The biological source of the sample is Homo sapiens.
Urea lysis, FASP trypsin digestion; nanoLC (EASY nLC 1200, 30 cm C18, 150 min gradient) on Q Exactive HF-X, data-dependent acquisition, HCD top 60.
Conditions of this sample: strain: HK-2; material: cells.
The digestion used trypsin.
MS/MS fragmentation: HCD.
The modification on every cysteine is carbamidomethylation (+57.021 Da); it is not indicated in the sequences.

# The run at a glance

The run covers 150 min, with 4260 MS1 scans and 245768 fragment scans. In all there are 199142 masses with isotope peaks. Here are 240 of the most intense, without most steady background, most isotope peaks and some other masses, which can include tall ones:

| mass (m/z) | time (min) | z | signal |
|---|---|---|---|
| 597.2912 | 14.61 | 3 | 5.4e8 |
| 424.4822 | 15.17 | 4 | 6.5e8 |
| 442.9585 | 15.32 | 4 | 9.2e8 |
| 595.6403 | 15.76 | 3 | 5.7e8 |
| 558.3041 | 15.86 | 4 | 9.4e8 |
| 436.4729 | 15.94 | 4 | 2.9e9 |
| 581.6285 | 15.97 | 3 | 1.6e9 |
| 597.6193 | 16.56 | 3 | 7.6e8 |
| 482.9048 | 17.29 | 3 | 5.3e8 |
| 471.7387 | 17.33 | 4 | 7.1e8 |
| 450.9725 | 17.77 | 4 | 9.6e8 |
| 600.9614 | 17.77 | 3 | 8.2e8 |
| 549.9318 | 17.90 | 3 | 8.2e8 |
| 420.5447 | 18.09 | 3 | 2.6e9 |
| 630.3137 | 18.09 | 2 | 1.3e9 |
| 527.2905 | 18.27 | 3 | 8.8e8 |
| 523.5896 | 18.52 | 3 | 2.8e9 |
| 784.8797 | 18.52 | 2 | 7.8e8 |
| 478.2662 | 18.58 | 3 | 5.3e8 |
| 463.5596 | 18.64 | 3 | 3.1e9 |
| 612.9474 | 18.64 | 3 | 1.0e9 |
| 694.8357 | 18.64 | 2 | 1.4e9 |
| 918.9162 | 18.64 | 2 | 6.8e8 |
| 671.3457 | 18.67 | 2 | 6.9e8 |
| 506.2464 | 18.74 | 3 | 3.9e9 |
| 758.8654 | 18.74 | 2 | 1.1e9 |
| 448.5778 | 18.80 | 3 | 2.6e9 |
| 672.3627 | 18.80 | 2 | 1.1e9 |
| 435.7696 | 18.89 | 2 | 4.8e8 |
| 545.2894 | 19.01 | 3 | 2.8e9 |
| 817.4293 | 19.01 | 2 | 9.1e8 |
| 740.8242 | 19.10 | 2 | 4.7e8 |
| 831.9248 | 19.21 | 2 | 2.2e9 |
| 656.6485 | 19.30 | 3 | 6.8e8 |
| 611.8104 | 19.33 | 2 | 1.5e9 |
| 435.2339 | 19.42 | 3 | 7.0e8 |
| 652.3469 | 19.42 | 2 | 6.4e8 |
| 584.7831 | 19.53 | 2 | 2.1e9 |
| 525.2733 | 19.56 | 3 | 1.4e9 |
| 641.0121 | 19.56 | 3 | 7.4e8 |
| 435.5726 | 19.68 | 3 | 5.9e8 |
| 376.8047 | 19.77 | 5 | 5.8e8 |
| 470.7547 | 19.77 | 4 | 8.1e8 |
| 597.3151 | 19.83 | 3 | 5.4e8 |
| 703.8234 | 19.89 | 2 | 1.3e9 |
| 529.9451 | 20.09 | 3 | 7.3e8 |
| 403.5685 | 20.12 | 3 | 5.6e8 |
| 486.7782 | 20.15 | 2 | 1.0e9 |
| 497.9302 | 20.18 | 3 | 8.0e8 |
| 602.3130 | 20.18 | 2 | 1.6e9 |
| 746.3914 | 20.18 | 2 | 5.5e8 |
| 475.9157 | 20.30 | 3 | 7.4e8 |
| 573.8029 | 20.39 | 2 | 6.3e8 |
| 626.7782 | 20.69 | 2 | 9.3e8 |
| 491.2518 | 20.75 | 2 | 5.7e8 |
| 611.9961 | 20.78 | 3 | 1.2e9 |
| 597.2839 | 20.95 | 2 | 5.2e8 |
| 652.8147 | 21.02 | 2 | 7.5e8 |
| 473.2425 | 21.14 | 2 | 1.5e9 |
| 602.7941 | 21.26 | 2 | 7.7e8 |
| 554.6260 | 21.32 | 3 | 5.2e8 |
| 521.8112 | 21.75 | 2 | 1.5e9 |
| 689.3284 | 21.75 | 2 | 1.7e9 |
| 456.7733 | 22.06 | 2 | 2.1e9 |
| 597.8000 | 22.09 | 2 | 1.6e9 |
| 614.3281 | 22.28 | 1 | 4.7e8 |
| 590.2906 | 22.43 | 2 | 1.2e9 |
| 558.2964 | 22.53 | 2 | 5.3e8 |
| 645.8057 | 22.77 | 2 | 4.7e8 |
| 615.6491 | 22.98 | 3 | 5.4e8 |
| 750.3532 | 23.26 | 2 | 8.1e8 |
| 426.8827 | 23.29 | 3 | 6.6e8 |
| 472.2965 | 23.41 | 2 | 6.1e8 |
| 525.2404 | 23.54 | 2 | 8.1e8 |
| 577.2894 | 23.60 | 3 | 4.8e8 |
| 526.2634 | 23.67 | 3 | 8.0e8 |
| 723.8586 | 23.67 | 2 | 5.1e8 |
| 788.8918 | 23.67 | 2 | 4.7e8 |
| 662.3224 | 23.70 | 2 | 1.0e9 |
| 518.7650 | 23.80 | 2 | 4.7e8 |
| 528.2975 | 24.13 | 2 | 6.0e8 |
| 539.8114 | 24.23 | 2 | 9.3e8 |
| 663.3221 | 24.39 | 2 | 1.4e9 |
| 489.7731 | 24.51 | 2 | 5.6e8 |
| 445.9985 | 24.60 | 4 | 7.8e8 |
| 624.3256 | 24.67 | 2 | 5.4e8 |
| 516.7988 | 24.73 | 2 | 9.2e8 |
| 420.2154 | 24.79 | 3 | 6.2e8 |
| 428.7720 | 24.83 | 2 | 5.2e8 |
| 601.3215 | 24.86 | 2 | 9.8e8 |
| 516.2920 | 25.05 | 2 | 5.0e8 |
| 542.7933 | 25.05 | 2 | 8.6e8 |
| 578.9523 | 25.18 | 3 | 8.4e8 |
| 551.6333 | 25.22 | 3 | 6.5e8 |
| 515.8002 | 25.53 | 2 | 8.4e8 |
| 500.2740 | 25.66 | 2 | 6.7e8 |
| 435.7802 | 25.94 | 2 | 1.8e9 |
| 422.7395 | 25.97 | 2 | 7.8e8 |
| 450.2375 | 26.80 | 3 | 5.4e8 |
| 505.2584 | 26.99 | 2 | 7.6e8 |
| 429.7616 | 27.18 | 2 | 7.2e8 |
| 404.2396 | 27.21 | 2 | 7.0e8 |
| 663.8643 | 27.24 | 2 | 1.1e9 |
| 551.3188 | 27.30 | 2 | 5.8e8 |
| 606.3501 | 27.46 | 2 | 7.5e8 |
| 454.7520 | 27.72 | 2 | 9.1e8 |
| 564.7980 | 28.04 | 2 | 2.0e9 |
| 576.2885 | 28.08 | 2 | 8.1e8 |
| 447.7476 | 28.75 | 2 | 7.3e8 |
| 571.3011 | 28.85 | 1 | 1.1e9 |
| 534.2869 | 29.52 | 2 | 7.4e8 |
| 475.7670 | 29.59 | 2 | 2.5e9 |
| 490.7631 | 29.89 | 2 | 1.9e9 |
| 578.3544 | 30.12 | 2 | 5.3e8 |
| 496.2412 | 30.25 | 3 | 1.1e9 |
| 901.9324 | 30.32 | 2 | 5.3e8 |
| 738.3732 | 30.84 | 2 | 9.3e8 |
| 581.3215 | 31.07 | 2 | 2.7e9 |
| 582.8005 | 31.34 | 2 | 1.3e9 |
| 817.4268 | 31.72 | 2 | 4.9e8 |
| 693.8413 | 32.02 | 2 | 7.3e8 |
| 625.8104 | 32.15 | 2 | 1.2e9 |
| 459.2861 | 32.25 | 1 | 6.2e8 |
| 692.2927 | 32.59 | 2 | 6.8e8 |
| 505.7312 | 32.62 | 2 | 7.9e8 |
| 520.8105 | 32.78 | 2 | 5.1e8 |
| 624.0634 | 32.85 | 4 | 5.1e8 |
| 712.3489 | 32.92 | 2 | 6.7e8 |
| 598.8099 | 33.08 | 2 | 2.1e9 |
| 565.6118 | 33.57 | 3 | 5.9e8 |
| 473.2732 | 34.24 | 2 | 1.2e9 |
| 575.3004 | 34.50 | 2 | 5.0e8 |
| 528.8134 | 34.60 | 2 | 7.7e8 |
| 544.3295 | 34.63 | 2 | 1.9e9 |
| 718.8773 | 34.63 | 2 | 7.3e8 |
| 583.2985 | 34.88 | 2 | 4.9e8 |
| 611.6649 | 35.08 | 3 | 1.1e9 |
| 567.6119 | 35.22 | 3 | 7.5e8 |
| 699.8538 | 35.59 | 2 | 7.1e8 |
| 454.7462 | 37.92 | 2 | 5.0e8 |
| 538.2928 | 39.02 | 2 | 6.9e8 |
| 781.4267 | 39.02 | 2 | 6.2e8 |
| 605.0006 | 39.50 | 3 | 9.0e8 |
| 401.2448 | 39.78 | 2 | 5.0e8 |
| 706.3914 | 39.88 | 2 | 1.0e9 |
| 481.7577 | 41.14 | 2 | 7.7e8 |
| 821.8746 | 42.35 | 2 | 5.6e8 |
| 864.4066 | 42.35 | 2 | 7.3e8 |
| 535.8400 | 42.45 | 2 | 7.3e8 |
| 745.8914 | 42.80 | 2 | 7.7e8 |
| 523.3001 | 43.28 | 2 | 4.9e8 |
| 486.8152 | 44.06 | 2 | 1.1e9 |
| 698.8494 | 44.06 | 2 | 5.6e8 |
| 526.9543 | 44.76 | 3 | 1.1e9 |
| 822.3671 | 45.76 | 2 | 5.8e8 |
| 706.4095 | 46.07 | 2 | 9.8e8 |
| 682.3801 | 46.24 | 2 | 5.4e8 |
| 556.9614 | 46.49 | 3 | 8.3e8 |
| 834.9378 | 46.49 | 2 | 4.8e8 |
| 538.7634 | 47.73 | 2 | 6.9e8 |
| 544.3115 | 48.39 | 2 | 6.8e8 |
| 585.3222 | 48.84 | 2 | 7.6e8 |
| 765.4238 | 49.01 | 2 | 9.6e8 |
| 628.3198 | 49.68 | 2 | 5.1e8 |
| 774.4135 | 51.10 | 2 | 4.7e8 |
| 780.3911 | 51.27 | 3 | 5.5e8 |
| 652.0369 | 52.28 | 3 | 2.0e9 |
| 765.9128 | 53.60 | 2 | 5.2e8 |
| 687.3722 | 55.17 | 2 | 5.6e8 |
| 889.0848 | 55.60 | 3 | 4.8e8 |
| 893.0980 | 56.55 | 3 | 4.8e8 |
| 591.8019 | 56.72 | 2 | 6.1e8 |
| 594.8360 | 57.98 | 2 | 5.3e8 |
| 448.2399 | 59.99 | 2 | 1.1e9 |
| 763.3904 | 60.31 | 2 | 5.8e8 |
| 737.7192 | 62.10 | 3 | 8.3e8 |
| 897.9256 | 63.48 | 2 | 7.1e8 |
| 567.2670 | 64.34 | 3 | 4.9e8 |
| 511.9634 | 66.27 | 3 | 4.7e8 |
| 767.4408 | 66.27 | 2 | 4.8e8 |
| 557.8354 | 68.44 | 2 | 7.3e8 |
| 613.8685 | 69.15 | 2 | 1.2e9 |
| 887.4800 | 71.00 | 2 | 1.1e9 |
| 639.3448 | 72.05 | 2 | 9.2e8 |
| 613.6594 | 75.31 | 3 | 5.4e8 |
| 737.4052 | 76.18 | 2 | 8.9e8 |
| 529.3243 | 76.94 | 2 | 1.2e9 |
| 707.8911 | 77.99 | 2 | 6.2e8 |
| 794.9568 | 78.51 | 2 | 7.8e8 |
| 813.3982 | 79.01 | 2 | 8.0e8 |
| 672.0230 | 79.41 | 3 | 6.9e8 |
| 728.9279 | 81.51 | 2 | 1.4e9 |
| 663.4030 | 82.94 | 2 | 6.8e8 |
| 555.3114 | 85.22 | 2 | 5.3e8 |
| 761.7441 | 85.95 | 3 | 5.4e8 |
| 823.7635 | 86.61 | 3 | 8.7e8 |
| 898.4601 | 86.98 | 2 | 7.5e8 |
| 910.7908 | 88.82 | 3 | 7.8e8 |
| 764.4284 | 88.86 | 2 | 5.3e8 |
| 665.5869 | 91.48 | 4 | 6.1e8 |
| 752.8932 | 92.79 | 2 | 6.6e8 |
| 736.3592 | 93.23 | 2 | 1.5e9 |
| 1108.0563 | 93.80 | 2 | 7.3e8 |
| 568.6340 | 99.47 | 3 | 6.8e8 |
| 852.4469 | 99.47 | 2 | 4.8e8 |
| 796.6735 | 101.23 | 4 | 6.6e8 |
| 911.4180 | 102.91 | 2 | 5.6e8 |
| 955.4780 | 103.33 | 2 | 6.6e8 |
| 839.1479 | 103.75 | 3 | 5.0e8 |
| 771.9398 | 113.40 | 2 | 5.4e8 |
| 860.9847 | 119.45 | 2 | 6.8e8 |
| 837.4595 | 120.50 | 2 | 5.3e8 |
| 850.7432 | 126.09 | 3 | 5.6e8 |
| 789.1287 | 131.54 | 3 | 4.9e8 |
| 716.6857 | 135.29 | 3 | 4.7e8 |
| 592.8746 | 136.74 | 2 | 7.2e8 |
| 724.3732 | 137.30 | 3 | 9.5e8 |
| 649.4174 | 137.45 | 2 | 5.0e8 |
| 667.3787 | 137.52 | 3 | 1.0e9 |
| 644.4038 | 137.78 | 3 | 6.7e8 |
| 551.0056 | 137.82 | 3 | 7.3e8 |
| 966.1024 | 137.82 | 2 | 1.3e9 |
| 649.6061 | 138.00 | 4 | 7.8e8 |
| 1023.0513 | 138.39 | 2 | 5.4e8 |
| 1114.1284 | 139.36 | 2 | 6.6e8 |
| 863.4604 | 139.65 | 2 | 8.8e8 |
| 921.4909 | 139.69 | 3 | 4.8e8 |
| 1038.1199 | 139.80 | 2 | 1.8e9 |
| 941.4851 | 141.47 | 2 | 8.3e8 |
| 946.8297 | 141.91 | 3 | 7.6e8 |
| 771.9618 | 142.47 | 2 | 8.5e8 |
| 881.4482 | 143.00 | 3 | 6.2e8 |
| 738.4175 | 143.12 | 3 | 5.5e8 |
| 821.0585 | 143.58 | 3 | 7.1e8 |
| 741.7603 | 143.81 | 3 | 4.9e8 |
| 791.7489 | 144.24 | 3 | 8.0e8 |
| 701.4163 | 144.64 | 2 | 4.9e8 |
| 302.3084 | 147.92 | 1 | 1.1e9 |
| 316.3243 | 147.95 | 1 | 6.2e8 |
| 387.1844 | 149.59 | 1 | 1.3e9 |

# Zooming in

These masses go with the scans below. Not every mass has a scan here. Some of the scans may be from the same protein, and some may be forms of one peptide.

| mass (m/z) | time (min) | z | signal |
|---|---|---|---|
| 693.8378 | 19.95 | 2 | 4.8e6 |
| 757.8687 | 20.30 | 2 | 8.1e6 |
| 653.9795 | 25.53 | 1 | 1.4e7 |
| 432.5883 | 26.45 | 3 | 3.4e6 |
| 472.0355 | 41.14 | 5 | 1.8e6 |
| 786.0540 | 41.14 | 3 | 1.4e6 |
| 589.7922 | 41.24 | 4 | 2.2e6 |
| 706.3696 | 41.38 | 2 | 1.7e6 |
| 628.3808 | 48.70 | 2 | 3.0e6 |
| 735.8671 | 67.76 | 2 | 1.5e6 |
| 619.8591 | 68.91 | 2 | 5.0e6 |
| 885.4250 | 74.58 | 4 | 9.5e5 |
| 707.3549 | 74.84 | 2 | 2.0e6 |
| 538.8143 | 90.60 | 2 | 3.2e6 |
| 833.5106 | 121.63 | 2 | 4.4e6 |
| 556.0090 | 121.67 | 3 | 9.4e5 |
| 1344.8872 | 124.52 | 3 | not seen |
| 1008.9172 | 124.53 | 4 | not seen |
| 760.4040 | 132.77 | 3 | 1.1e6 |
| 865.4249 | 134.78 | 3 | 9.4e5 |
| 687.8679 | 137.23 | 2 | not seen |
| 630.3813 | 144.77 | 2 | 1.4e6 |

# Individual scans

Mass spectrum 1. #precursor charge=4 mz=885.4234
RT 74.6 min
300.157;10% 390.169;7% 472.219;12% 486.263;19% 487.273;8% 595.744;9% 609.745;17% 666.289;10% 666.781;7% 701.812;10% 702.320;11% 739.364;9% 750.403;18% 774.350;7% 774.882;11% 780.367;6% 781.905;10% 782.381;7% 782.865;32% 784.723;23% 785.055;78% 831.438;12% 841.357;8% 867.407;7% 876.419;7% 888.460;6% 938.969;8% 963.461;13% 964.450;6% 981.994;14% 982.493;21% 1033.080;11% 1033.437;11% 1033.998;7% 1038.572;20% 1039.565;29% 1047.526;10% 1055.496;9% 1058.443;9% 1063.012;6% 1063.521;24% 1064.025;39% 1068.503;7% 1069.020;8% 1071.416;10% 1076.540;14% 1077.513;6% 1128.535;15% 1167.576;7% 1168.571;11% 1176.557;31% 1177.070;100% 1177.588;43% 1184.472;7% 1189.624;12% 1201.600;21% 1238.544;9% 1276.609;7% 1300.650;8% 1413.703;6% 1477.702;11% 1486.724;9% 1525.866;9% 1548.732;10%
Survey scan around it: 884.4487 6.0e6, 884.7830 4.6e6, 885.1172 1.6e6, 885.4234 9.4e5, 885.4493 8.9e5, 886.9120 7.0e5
Assignment: CPVAYHSGDACLAAGCSVIASNSIICTAHFTAR selected as M+1 - 90%
Fragment annotation: b_11++ = 609.745, b_12++ = 666.289, b_13++ = 701.812, b_13++ 13C = 702.320, y_13++ = 739.364, y_14++ = 774.882, y_15++ = 831.438, y_8+ = 963.461, b_10+ = 1058.443, y_20++ = 1068.503, y_9+ = 1076.540, y_10+ = 1189.624, y_13+ = 1477.702, y_14+ = 1548.732

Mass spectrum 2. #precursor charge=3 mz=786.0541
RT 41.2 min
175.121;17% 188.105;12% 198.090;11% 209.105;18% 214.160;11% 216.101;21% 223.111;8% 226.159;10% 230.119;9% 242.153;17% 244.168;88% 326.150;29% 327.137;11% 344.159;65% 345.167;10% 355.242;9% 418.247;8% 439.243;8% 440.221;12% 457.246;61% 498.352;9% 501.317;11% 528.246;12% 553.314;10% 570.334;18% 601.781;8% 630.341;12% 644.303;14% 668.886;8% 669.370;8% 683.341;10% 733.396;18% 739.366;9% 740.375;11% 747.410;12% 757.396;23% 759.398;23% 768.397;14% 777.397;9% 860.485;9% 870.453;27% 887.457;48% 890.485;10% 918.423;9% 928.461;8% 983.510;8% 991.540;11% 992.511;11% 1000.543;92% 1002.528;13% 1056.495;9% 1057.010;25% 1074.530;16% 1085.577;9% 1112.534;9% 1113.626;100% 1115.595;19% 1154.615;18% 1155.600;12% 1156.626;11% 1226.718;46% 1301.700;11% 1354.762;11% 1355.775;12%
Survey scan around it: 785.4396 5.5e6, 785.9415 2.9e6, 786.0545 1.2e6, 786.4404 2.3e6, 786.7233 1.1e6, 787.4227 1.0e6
Assignment: HAHENDITHFYMLTIDKDR - 90%
Fragment annotation: y_1+ = 175.121, b_2+ = 209.105, y_3+ = 418.247, b_9++ = 528.246, b_10++ = 601.781, y_6+ = 747.410, b_8+ = 918.423, y_8+ = 991.540, y_17++ = 1074.530, y_9+ = 1154.615
Looks chimeric with: NTQIIIQEESGIPK [z=2] - b_2+ = 216.101, y_2+ = 244.168, b_3+ = 344.159, b_4+ = 457.246, b_5+ = 570.334, y_7+ = 759.398, y_8+ = 887.457, y_9+ = 1000.543, y_10+ = 1113.626, y_11+ = 1226.718

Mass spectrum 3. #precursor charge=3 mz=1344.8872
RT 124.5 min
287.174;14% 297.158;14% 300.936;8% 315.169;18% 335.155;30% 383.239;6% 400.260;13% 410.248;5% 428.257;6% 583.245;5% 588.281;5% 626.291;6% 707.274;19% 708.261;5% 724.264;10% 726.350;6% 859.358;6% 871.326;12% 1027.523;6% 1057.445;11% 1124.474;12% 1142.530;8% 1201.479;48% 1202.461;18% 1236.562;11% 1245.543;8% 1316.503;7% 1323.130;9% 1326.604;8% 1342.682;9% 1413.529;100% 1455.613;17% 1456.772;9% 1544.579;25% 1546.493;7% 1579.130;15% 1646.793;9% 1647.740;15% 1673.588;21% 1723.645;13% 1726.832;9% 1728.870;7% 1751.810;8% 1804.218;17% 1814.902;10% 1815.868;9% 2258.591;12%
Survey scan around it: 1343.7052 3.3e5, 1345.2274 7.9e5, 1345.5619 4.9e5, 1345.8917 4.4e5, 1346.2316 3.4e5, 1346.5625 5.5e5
Assignment: GGSLLCCESCPAAFHPDCLNIEMPDGSWFCNDCR - 90%
Fragment annotation: a_4+ = 287.174, b_4-H2O+ = 297.158, b_4+ = 315.169, y_2+ = 335.155, a_5+ = 400.260, b_5-H2O+ = 410.248, b_5+ = 428.257, b_6+ = 588.281, y_11++ = 707.274, y_5+ = 724.264, b_8-H2O+ = 859.358, y_6+ = 871.326, y_9+ = 1201.479, y_10+ = 1316.503, y_11+ = 1413.529, y_12+ = 1544.579, y_13+ = 1673.588

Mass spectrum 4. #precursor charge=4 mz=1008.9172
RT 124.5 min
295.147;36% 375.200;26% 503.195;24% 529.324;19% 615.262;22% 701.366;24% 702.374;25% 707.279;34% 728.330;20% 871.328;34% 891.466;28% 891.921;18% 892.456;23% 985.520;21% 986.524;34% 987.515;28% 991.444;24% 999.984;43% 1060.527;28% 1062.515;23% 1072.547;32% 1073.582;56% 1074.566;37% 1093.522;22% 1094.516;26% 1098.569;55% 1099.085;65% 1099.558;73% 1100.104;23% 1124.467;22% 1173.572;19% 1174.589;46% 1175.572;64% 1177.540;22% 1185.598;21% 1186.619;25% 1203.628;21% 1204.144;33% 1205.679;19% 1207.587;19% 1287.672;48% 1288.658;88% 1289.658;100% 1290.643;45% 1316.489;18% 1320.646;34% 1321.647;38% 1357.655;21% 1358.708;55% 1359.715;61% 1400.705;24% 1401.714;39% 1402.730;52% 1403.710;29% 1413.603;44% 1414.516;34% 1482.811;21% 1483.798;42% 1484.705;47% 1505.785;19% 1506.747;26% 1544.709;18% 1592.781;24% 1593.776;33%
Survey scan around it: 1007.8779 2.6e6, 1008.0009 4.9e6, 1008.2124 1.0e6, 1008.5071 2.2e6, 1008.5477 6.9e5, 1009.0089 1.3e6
The same neutral mass as scan 3, at another charge and at about the same time. Recurring here: scan 3's y_6+, y_10+ and y_11++.
Assignment: GGSLLCCESCPAAFHPDCLNIEMPDGSWFCNDCR - 60%
Fragment annotation: y_11++ = 707.279, y_6+ = 871.328, y_10+ = 1316.489

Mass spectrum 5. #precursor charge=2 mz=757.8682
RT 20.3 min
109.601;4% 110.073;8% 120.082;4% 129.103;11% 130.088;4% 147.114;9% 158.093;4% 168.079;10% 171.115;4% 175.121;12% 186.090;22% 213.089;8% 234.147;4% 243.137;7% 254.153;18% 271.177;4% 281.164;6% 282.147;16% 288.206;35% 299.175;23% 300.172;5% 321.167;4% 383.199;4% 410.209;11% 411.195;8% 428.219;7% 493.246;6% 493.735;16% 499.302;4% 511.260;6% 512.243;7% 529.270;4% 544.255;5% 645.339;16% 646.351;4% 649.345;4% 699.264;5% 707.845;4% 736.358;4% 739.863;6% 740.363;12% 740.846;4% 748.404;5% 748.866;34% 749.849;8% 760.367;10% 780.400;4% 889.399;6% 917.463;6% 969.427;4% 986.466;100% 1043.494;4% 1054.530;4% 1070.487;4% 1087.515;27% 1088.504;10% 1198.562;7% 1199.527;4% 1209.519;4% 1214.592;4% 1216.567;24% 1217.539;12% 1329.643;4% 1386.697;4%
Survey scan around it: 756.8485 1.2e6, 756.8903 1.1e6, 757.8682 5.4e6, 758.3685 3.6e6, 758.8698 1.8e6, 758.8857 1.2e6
Assignment: QGIETPEDQNDLR - 99%
Fragment annotation: a_2+ = 158.093, b_2-H2O+ = 168.079, int(GI) = 171.115, y_1+ = 175.121, b_2+ = 186.090, int(IE) = 243.137, a_3+ = 271.177, b_3-H2O+ = 281.164, b_3-NH3+ = 282.147, y_2+ = 288.206, b_3+ = 299.175, b_4-H2O+ = 410.209, b_4-NH3+ = 411.195, b_4+ = 428.219, y_8++ = 493.735, b_5-H2O+ = 511.260, b_5-NH3+ = 512.243, b_5+ = 529.270, y_5+ = 645.339, int(PEDQND) = 699.264, prec-H2O++ = 748.866, y_6+ = 760.367, y_8+ = 986.466, y_9-NH3+ = 1070.487, y_9+ = 1087.515, y_10-NH3+ = 1199.527, b_11-H2O+ = 1209.519, y_10+ = 1216.567, y_11+ = 1329.643

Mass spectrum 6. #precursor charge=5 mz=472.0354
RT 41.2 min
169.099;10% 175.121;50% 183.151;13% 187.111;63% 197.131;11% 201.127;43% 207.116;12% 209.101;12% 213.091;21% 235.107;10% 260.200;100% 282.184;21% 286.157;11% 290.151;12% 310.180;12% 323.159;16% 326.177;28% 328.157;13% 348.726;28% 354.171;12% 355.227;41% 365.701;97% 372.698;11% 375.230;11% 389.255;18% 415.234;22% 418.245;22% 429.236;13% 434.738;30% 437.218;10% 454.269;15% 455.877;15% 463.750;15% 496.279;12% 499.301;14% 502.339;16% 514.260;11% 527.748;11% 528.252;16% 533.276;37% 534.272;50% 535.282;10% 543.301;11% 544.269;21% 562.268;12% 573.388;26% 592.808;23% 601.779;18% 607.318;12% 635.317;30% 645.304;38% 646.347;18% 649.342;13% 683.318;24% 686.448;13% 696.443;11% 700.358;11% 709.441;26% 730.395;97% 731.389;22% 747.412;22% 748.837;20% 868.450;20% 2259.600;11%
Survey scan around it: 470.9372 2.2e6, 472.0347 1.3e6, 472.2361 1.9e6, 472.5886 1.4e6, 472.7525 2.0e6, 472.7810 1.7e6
The same neutral mass as scan 2, in a different charge state and at about the same time. Recurring here: scan 2's b_2+, b_9++, b_10++, y_1+, y_3+ and y_6+.
Assignment: HAHENDITHFYMLTIDKDR - 90%
Fragment annotation: y_1+ = 175.121, b_2+ = 209.101, y_2+ = 290.151, b_3-H2O+ = 328.157, y_6-NH3++ = 365.701, y_3+ = 418.245, b_11+++ = 455.877, y_8++ = 496.279, b_9++ = 528.252, y_4+ = 533.276, b_10++ = 601.779, y_5+ = 646.347, b_11++ = 683.318, y_6-NH3+ = 730.395, y_6+ = 747.412, b_12++ = 748.837

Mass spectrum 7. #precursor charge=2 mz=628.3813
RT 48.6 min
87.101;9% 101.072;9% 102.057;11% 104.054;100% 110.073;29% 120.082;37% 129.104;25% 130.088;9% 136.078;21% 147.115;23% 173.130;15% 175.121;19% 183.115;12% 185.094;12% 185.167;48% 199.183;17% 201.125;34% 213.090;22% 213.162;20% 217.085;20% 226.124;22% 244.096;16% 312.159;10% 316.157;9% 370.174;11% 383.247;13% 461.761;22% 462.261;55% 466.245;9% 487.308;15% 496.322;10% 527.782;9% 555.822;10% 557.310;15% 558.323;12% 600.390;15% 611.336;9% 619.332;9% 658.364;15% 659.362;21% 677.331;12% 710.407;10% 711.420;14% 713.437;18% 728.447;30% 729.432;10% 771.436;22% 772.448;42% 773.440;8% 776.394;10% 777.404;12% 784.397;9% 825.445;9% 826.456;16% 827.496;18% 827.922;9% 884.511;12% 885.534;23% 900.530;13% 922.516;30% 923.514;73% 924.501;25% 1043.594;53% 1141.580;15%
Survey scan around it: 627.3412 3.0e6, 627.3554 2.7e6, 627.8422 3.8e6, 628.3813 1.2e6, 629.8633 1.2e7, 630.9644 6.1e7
Assignment: LVSEVQIAQLR - 99%
Fragment annotation: immonium Q = 101.072, immonium E = 102.057, y_1+ = 175.121, a_2+ = 185.167, b_2+ = 213.162, y_4+ = 487.308, y_5+ = 600.390, y_6-NH3+ = 711.420, y_6+ = 728.447, y_9+ = 1043.594

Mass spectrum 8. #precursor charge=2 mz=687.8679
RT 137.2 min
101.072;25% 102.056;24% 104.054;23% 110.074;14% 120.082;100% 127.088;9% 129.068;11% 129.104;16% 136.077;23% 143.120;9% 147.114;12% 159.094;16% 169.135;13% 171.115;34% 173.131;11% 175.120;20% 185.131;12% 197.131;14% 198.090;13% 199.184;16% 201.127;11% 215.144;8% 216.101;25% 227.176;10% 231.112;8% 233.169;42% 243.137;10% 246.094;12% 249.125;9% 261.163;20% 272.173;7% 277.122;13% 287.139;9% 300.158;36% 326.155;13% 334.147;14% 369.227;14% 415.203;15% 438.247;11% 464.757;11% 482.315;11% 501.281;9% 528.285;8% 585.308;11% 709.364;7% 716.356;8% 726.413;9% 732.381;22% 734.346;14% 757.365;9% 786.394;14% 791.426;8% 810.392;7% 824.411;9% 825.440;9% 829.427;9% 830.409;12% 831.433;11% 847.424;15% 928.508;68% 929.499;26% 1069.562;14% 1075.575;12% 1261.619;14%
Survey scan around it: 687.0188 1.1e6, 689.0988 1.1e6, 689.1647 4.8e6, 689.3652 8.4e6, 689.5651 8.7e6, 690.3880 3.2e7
Assignment: IGEFPVFFFGSK - 99%
Fragment annotation: immonium E = 102.056, immonium F = 120.082, y_1-H2O+ = 129.104, a_2+ = 143.120, y_1+ = 147.114, b_2+ = 171.115, b_3+ = 300.158, y_4+ = 438.247, y_8++ = 464.757, y_5+ = 585.308, y_6+ = 732.381, y_8+ = 928.508, y_9+ = 1075.575, y_11+ = 1261.619

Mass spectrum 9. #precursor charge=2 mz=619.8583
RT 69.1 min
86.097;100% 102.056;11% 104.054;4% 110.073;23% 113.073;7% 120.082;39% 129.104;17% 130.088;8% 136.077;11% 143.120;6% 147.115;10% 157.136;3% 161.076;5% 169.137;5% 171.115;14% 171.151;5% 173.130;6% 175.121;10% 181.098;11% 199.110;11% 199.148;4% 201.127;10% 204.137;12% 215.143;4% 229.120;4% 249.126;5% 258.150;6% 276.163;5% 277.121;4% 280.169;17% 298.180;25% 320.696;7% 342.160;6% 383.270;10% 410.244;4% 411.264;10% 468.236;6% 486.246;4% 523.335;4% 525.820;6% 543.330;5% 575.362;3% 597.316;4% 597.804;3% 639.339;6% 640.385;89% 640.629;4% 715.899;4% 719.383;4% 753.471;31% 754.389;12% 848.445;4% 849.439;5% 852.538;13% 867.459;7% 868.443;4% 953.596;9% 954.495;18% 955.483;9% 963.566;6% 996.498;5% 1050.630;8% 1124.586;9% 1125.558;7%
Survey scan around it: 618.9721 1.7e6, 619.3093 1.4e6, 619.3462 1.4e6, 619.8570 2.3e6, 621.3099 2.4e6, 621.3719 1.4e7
Assignment: GMPTVIPPGLTR - 99%
Fragment annotation: immonium L/I = 86.097, immonium M = 104.054, int(GL-CO) = 143.120, a_2+ = 161.076, int(GL) = 171.115, int(TV-CO) = 173.130, y_1+ = 175.121, int(PT-H2O) = 181.098, int(PT) = 199.110, int(TV) = 201.127, int(LT) = 215.143, int(PTV-H2O) = 280.169, int(PTV) = 298.180, y_6++ = 320.696, int(PTVI) = 411.264, b_5-H2O+ = 468.236, b_5+ = 486.246, y_10++ = 525.820, y_5+ = 543.330, y_6+ = 640.385, y_7+ = 753.471, y_8+ = 852.538, y_9+ = 953.596, y_10+ = 1050.630

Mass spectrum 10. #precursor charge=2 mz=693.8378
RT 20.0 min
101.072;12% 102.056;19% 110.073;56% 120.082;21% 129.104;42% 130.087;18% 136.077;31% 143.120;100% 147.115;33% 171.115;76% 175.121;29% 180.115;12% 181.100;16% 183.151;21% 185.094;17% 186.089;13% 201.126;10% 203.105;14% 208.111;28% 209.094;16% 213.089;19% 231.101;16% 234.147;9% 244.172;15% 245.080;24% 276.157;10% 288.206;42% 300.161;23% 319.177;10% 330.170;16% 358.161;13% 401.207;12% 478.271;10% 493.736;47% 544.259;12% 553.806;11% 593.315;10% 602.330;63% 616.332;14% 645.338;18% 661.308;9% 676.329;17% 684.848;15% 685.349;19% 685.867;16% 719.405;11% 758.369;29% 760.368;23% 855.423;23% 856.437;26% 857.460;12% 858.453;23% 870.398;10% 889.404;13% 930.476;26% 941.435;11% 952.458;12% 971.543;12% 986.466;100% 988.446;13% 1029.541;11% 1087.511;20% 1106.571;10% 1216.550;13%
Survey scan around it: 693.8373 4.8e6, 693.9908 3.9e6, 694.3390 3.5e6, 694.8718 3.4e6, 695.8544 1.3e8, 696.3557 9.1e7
Against scan 5, the neutral mass is about 128.06 Da lighter. The peaks in common include scan 5's y_1+, y_2+, y_5+, y_6+, y_8+, y_8++, y_9+ and y_10+. Shifted by that mass: that scan's b_3+ to 171.115 (b_2+ here), b_4+ to 300.161 (b_3+ here), b_5+ to 401.207 (b_4+ here).
Assignment: GIETPEDQNDLR - 99%
Fragment annotation: immonium Q = 101.072, immonium E = 102.056, a_2+ = 143.120, b_2+ = 171.115, y_1+ = 175.121, y_2+ = 288.206, b_3+ = 300.161, b_4+ = 401.207, y_8++ = 493.736, y_9++ = 544.259, y_5+ = 645.338, y_6+ = 760.368, b_8+ = 870.398, y_7+ = 889.404, y_8+ = 986.466, y_9+ = 1087.511, y_10+ = 1216.550

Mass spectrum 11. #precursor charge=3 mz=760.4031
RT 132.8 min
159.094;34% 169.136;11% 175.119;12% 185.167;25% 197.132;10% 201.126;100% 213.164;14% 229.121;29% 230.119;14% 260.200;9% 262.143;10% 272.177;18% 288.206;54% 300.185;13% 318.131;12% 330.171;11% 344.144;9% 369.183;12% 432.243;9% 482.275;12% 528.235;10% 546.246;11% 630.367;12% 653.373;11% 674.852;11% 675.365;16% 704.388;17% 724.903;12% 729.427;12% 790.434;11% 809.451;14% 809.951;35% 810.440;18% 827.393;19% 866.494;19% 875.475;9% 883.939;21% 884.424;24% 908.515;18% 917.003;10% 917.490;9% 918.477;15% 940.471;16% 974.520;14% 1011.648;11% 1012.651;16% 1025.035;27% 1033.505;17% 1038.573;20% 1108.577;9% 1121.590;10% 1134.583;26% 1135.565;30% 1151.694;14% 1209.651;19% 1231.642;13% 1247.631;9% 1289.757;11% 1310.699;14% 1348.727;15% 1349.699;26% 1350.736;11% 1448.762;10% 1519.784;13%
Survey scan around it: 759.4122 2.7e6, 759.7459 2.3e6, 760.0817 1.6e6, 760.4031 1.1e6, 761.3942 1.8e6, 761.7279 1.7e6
Assignment: VLWLLSFDDDKNTLADAVDK selected as M+1 - 80%
Fragment annotation: immonium W = 159.094, a_2+ = 185.167, b_2+ = 213.164, y_2+ = 262.143, y_4+ = 432.243, y_15++ = 827.393, y_16++ = 883.939, y_17++ = 940.471, b_8+ = 974.520, y_18++ = 1033.505

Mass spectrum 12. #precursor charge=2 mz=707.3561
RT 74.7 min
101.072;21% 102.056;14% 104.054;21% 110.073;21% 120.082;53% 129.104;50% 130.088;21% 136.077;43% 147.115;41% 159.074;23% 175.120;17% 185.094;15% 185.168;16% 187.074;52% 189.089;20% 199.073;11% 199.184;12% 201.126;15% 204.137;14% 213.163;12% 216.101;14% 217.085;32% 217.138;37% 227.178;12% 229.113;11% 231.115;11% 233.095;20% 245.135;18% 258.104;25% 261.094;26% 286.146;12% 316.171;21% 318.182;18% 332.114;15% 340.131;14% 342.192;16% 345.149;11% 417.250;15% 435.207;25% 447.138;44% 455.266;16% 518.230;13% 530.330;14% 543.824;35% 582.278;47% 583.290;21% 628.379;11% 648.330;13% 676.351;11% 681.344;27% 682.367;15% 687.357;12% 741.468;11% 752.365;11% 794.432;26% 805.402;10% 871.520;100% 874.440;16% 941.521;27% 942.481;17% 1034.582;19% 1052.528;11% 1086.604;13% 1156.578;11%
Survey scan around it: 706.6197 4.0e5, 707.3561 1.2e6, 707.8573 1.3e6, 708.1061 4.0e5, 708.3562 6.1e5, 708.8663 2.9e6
Assignment: DAASQFLVFCQK - 99%
Fragment annotation: immonium Q = 101.072, immonium F = 120.082, y_1-H2O+ = 129.104, y_1-NH3+ = 130.088, y_1+ = 147.115, b_2+ = 187.074, b_4+ = 345.149, y_3+ = 435.207, y_4+ = 582.278, y_5+ = 681.344, y_6+ = 794.432, y_8-NH3+ = 1052.528, y_9+ = 1156.578

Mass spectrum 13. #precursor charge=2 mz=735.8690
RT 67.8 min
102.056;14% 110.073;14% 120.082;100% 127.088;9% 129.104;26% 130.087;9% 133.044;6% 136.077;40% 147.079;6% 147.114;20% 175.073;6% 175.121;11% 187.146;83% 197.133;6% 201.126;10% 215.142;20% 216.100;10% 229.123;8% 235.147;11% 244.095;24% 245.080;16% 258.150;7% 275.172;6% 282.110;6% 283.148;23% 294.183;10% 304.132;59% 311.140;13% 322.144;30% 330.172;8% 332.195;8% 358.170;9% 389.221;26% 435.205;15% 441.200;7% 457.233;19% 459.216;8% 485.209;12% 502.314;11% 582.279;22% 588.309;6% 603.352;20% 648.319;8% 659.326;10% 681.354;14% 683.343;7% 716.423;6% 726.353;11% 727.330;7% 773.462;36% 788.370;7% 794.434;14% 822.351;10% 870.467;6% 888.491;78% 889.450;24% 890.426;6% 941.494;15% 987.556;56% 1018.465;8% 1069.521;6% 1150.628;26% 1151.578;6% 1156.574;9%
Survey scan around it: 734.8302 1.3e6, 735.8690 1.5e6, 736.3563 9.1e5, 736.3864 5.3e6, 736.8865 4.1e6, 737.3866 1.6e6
Against scan 12, this peptide measures about 57.03 Da heavier. Shared peaks include scan 12's y_1+, y_3+, y_4+, y_5+, y_6+ and y_9+. Moved by the same mass: that scan's b_2+ to 244.095 (b_3+ here).
Assignment: GDAASQFLVFCQK - 99%
Fragment annotation: immonium F = 120.082, y_1-H2O+ = 129.104, y_1-NH3+ = 130.087, immonium C(cam) = 133.044, y_1+ = 147.114, a_3+ = 216.100, b_3+ = 244.095, y_2-NH3+ = 258.150, y_2+ = 275.172, int(QFL) = 389.221, y_3+ = 435.205, y_4+ = 582.279, y_5+ = 681.354, y_6+ = 794.434, b_9+ = 889.450, y_7+ = 941.494, y_9+ = 1156.574

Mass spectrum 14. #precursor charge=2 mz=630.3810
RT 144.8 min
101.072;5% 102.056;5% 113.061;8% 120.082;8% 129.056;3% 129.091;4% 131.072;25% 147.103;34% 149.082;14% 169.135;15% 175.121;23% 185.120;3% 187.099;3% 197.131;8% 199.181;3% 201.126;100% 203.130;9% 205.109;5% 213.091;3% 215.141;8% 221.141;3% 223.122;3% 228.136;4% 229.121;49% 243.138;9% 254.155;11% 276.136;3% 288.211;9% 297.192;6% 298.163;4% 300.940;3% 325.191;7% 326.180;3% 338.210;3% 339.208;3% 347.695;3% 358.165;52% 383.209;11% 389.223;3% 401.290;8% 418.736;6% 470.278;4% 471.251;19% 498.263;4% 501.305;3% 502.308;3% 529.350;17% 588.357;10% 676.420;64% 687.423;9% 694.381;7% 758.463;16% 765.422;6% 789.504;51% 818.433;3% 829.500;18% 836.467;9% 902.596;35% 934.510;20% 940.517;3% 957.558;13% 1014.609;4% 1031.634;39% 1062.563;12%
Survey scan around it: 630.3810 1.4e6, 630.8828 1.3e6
Assignment: DIELLFQLLR - 99%
Fragment annotation: immonium Q = 101.072, immonium E = 102.056, immonium F = 120.082, y_1+ = 175.121, a_2+ = 201.126, int(IE-CO) = 215.141, b_2+ = 229.121, int(IE) = 243.138, int(FQ) = 276.136, y_2+ = 288.211, b_3+ = 358.165, int(LFQ) = 389.223, y_3+ = 401.290, b_4+ = 471.251, int(LLFQ) = 502.308, y_4+ = 529.350, y_5+ = 676.420, y_6+ = 789.504, y_7+ = 902.596, y_8-NH3+ = 1014.609, y_8+ = 1031.634

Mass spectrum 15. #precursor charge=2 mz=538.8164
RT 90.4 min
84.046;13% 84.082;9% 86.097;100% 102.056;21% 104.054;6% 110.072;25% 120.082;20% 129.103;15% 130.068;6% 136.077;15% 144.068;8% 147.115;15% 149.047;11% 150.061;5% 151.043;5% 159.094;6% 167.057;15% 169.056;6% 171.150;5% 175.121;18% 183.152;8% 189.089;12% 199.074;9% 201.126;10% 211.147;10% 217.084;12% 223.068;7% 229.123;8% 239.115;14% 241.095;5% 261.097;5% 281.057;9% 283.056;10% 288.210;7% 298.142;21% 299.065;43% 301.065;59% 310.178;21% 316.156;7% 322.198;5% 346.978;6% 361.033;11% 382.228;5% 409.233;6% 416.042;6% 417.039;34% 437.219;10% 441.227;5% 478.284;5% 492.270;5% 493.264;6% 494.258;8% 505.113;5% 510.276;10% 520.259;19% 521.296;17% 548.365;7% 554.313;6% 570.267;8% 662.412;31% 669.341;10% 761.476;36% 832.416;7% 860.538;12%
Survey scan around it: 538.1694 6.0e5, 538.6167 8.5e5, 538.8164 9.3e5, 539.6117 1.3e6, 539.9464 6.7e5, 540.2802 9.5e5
Assignment: DTVVNFLIR - 95%
Fragment annotation: immonium L/I = 86.097, immonium F = 120.082, y_1+ = 175.121, a_2+ = 189.089, b_2-H2O+ = 199.074, b_2+ = 217.084, y_2+ = 288.210, b_3-H2O+ = 298.142, b_3+ = 316.156, y_4+ = 548.365, y_5+ = 662.412, y_6+ = 761.476, y_7+ = 860.538

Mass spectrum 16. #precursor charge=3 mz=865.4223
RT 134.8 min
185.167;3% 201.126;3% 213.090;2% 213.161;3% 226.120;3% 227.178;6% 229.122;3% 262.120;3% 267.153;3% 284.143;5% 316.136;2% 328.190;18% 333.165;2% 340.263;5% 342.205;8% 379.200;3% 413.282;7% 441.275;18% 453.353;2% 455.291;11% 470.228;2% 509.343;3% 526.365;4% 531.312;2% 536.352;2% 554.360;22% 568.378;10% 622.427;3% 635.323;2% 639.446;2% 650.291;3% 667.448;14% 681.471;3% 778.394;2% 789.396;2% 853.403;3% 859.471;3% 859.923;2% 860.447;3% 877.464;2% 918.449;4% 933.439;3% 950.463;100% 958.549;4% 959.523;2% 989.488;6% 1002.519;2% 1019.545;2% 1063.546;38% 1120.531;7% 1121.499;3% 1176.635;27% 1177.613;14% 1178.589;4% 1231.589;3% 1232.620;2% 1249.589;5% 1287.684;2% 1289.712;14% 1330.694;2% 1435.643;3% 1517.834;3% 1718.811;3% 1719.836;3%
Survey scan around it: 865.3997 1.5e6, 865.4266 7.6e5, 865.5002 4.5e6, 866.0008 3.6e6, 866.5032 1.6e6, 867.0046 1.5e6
Assignment: VSGYPWWPCMVSADPLLHSYTK - 60%
Fragment annotation: b_3-H2O+ = 226.120, y_5+ = 635.323, y_15++ = 859.923, y_8+ = 958.549, y_12+ = 1330.694, y_15+ = 1718.811

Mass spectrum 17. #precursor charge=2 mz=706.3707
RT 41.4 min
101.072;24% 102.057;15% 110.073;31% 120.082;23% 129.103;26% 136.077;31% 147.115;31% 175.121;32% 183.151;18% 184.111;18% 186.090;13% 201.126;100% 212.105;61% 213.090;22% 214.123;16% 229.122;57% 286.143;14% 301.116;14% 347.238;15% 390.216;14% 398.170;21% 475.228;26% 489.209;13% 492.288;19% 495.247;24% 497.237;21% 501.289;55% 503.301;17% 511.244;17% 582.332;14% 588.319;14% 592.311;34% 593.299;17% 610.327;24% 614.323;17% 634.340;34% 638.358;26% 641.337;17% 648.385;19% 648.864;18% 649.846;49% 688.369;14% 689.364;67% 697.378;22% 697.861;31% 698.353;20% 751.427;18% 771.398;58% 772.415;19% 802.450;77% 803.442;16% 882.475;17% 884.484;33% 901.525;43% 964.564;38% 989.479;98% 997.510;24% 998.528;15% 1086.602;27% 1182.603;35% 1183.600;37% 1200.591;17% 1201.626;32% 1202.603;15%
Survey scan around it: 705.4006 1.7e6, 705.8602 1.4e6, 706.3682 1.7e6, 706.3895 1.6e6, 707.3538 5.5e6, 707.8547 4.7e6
Assignment: DIGNQLHMLTNR - 98%
Fragment annotation: immonium Q = 101.072, immonium H = 110.073, y_1+ = 175.121, a_2+ = 201.126, b_2+ = 229.122, b_3+ = 286.143, y_3+ = 390.216, y_4+ = 503.301, y_10++ = 592.311, y_5+ = 634.340, b_6+ = 641.337, y_11++ = 648.864, prec-NH3++ = 697.861, y_6+ = 771.398, y_7+ = 884.484, y_10+ = 1183.600

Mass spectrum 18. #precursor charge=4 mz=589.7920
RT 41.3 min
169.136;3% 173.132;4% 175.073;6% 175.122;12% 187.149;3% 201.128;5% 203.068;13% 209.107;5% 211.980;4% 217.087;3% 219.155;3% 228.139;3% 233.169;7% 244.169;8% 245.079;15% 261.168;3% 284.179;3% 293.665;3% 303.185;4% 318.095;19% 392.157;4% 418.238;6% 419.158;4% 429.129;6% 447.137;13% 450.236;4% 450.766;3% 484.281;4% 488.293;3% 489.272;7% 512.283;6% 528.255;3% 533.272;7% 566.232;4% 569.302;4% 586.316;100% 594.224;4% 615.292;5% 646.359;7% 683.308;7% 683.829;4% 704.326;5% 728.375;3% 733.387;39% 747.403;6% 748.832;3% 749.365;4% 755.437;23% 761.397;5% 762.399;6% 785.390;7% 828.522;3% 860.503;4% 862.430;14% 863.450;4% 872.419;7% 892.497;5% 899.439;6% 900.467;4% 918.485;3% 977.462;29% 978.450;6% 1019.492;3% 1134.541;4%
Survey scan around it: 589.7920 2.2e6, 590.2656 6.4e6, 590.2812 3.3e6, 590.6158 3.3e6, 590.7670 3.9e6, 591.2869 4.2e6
The same neutral mass as scan 2, at another charge and at about the same time. Recurring here: scan 2's b_2+, y_1+, y_3+ and y_6+.
Assignment: HAHENDITHFYMLTIDKDR - 90%
Fragment annotation: y_1+ = 175.122, b_2+ = 209.107, y_3+ = 418.238, y_4+ = 533.272, y_5+ = 646.359, b_11++ = 683.308, y_6+ = 747.403, b_12++ = 748.832, y_12-H2O++ = 761.397, y_7+ = 860.503

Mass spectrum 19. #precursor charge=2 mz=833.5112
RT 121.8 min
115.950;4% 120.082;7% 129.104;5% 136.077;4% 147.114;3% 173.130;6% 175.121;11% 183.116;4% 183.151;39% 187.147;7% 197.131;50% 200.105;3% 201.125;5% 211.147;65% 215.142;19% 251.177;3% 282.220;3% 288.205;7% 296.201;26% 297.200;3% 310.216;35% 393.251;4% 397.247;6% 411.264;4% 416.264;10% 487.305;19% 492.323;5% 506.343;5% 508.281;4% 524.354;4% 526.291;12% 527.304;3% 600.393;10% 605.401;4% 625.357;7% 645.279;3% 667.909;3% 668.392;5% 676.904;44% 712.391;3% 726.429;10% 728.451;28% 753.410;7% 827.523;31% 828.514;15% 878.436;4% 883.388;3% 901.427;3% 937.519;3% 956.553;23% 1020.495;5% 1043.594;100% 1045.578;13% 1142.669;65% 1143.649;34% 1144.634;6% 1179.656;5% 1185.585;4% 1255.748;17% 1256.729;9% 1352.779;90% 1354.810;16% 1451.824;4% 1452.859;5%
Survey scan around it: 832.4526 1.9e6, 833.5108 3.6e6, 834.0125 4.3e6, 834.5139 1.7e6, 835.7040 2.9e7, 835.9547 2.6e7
Compared with scan 7, this peptide measures about 410.26 Da heavier. Shared peaks include scan 7's y_1+, y_4+, y_5+, y_6+ and y_9+.
Assignment: ITVPLVSEVQIAQLR - 99%
Fragment annotation: int(TV-CO) = 173.130, y_1+ = 175.121, int(TV-H2O) = 183.116, int(PL-CO) = 183.151, a_2+ = 187.147, b_2-H2O+ = 197.131, int(AQ) = 200.105, int(TV) = 201.125, int(PL) = 211.147, b_2+ = 215.142, y_2+ = 288.205, b_3-H2O+ = 296.201, int(VPL) = 310.216, b_4-H2O+ = 393.251, int(PLVS) = 397.247, b_4+ = 411.264, y_3+ = 416.264, y_4+ = 487.305, b_5-H2O+ = 506.343, b_5+ = 524.354, int(PLVSE) = 526.291, y_5+ = 600.393, b_6-H2O+ = 605.401, y_12-H2O++ = 667.909, y_12-NH3++ = 668.392, y_12++ = 676.904, y_13++ = 726.429, y_6+ = 728.451, y_7+ = 827.523, y_8+ = 956.553, y_9+ = 1043.594, y_10+ = 1142.669, y_11+ = 1255.748, y_12+ = 1352.779

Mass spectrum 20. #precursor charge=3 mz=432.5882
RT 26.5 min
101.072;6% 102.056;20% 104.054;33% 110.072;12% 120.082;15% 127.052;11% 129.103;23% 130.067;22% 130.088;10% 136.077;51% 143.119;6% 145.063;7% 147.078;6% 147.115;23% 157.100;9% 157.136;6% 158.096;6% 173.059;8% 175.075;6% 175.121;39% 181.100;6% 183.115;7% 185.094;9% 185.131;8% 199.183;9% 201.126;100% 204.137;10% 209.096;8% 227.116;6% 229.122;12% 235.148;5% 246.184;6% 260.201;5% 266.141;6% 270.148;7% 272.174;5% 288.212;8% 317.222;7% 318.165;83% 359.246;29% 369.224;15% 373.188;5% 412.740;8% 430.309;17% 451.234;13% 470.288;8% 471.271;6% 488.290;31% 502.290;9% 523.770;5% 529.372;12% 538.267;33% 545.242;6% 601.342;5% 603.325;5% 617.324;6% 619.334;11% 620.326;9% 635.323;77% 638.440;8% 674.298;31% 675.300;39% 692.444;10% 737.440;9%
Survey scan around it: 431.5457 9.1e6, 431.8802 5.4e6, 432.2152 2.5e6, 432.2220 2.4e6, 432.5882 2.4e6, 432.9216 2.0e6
Assignment: SSLLASPGHISVK - 75%
Fragment annotation: immonium H = 110.072, y_1-H2O+ = 129.103, y_1-NH3+ = 130.088, a_2+ = 147.078, y_1+ = 147.115, b_2+ = 175.075, y_2+ = 246.184, b_3-H2O+ = 270.148, y_7++ = 369.224, y_8++ = 412.740, y_7+ = 737.440

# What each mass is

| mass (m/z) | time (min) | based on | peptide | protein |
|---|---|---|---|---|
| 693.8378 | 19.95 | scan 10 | GIETPEDQNDLR | SF1 |
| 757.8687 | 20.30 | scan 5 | QGIETPEDQNDLR | SF1 |
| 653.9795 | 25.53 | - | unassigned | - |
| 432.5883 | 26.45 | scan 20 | SSLLASPGHISVK (uncertain) | ESYT2, if the peptide is right |
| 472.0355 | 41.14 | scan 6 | HAHENDITHFYMLTIDKDR | NSD2 |
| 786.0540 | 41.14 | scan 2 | HAHENDITHFYMLTIDKDR | NSD2 |
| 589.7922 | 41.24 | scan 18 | HAHENDITHFYMLTIDKDR | NSD2 |
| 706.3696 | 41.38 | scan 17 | DIGNQLHMLTNR | TRRAP |
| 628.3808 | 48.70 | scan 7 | LVSEVQIAQLR | ESYT2 |
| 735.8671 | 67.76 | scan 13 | GDAASQFLVFCQK | NSD2 |
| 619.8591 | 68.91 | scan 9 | GMPTVIPPGLTR | SF1 |
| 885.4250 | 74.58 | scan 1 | CPVAYHSGDACLAAGCSVIASNSIICTAHFTAR selected as M+1 | NSD2 |
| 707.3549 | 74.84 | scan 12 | DAASQFLVFCQK | NSD2 |
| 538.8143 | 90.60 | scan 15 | DTVVNFLIR | TRRAP |
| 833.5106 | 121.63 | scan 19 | ITVPLVSEVQIAQLR | ESYT2 |
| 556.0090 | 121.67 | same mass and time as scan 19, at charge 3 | ITVPLVSEVQIAQLR | ESYT2 |
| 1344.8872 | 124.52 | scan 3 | GGSLLCCESCPAAFHPDCLNIEMPDGSWFCNDCR | NSD2 |
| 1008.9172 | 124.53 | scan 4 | GGSLLCCESCPAAFHPDCLNIEMPDGSWFCNDCR (uncertain) | NSD2, if the peptide is right |
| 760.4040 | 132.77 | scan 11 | VLWLLSFDDDKNTLADAVDK selected as M+1 (uncertain) | TRRAP, if the peptide is right |
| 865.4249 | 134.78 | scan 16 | VSGYPWWPCMVSADPLLHSYTK (uncertain) | NSD2, if the peptide is right |
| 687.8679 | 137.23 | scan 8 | IGEFPVFFFGSK | NSD2 |
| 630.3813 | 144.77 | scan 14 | DIELLFQLLR | TRRAP |

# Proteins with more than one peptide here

- Scans 1, 2, 3, 6, 8, 12, 13 and 18: 6 peptides of Histone-lysine N-methyltransferase NSD2 (NSD2, O96028). These scans cover residues 454-466, 788-820, 840-873, 915-926 and 1108-1126 of its 1365 residues. Scans 4 and 16 may belong here too.
- Scans 5, 9 and 10: 3 peptides of Splicing factor 1 (SF1, Q15637). These scans cover residues 35-46 and 228-240 of its 639 residues.
- Scans 7 and 19: 2 peptides of Extended synaptotagmin-2 (ESYT2, A0FGR8). These scans cover residues 365-379 of its 921 residues. Scan 20 may belong here too.
- Scans 14, 15 and 17: 3 peptides of Transformation/transcription domain-associated protein (TRRAP, Q9Y4A5). These scans cover residues 1710-1719, 2095-2103 and 2583-2594 of its 3859 residues. Scan 11 may belong here too.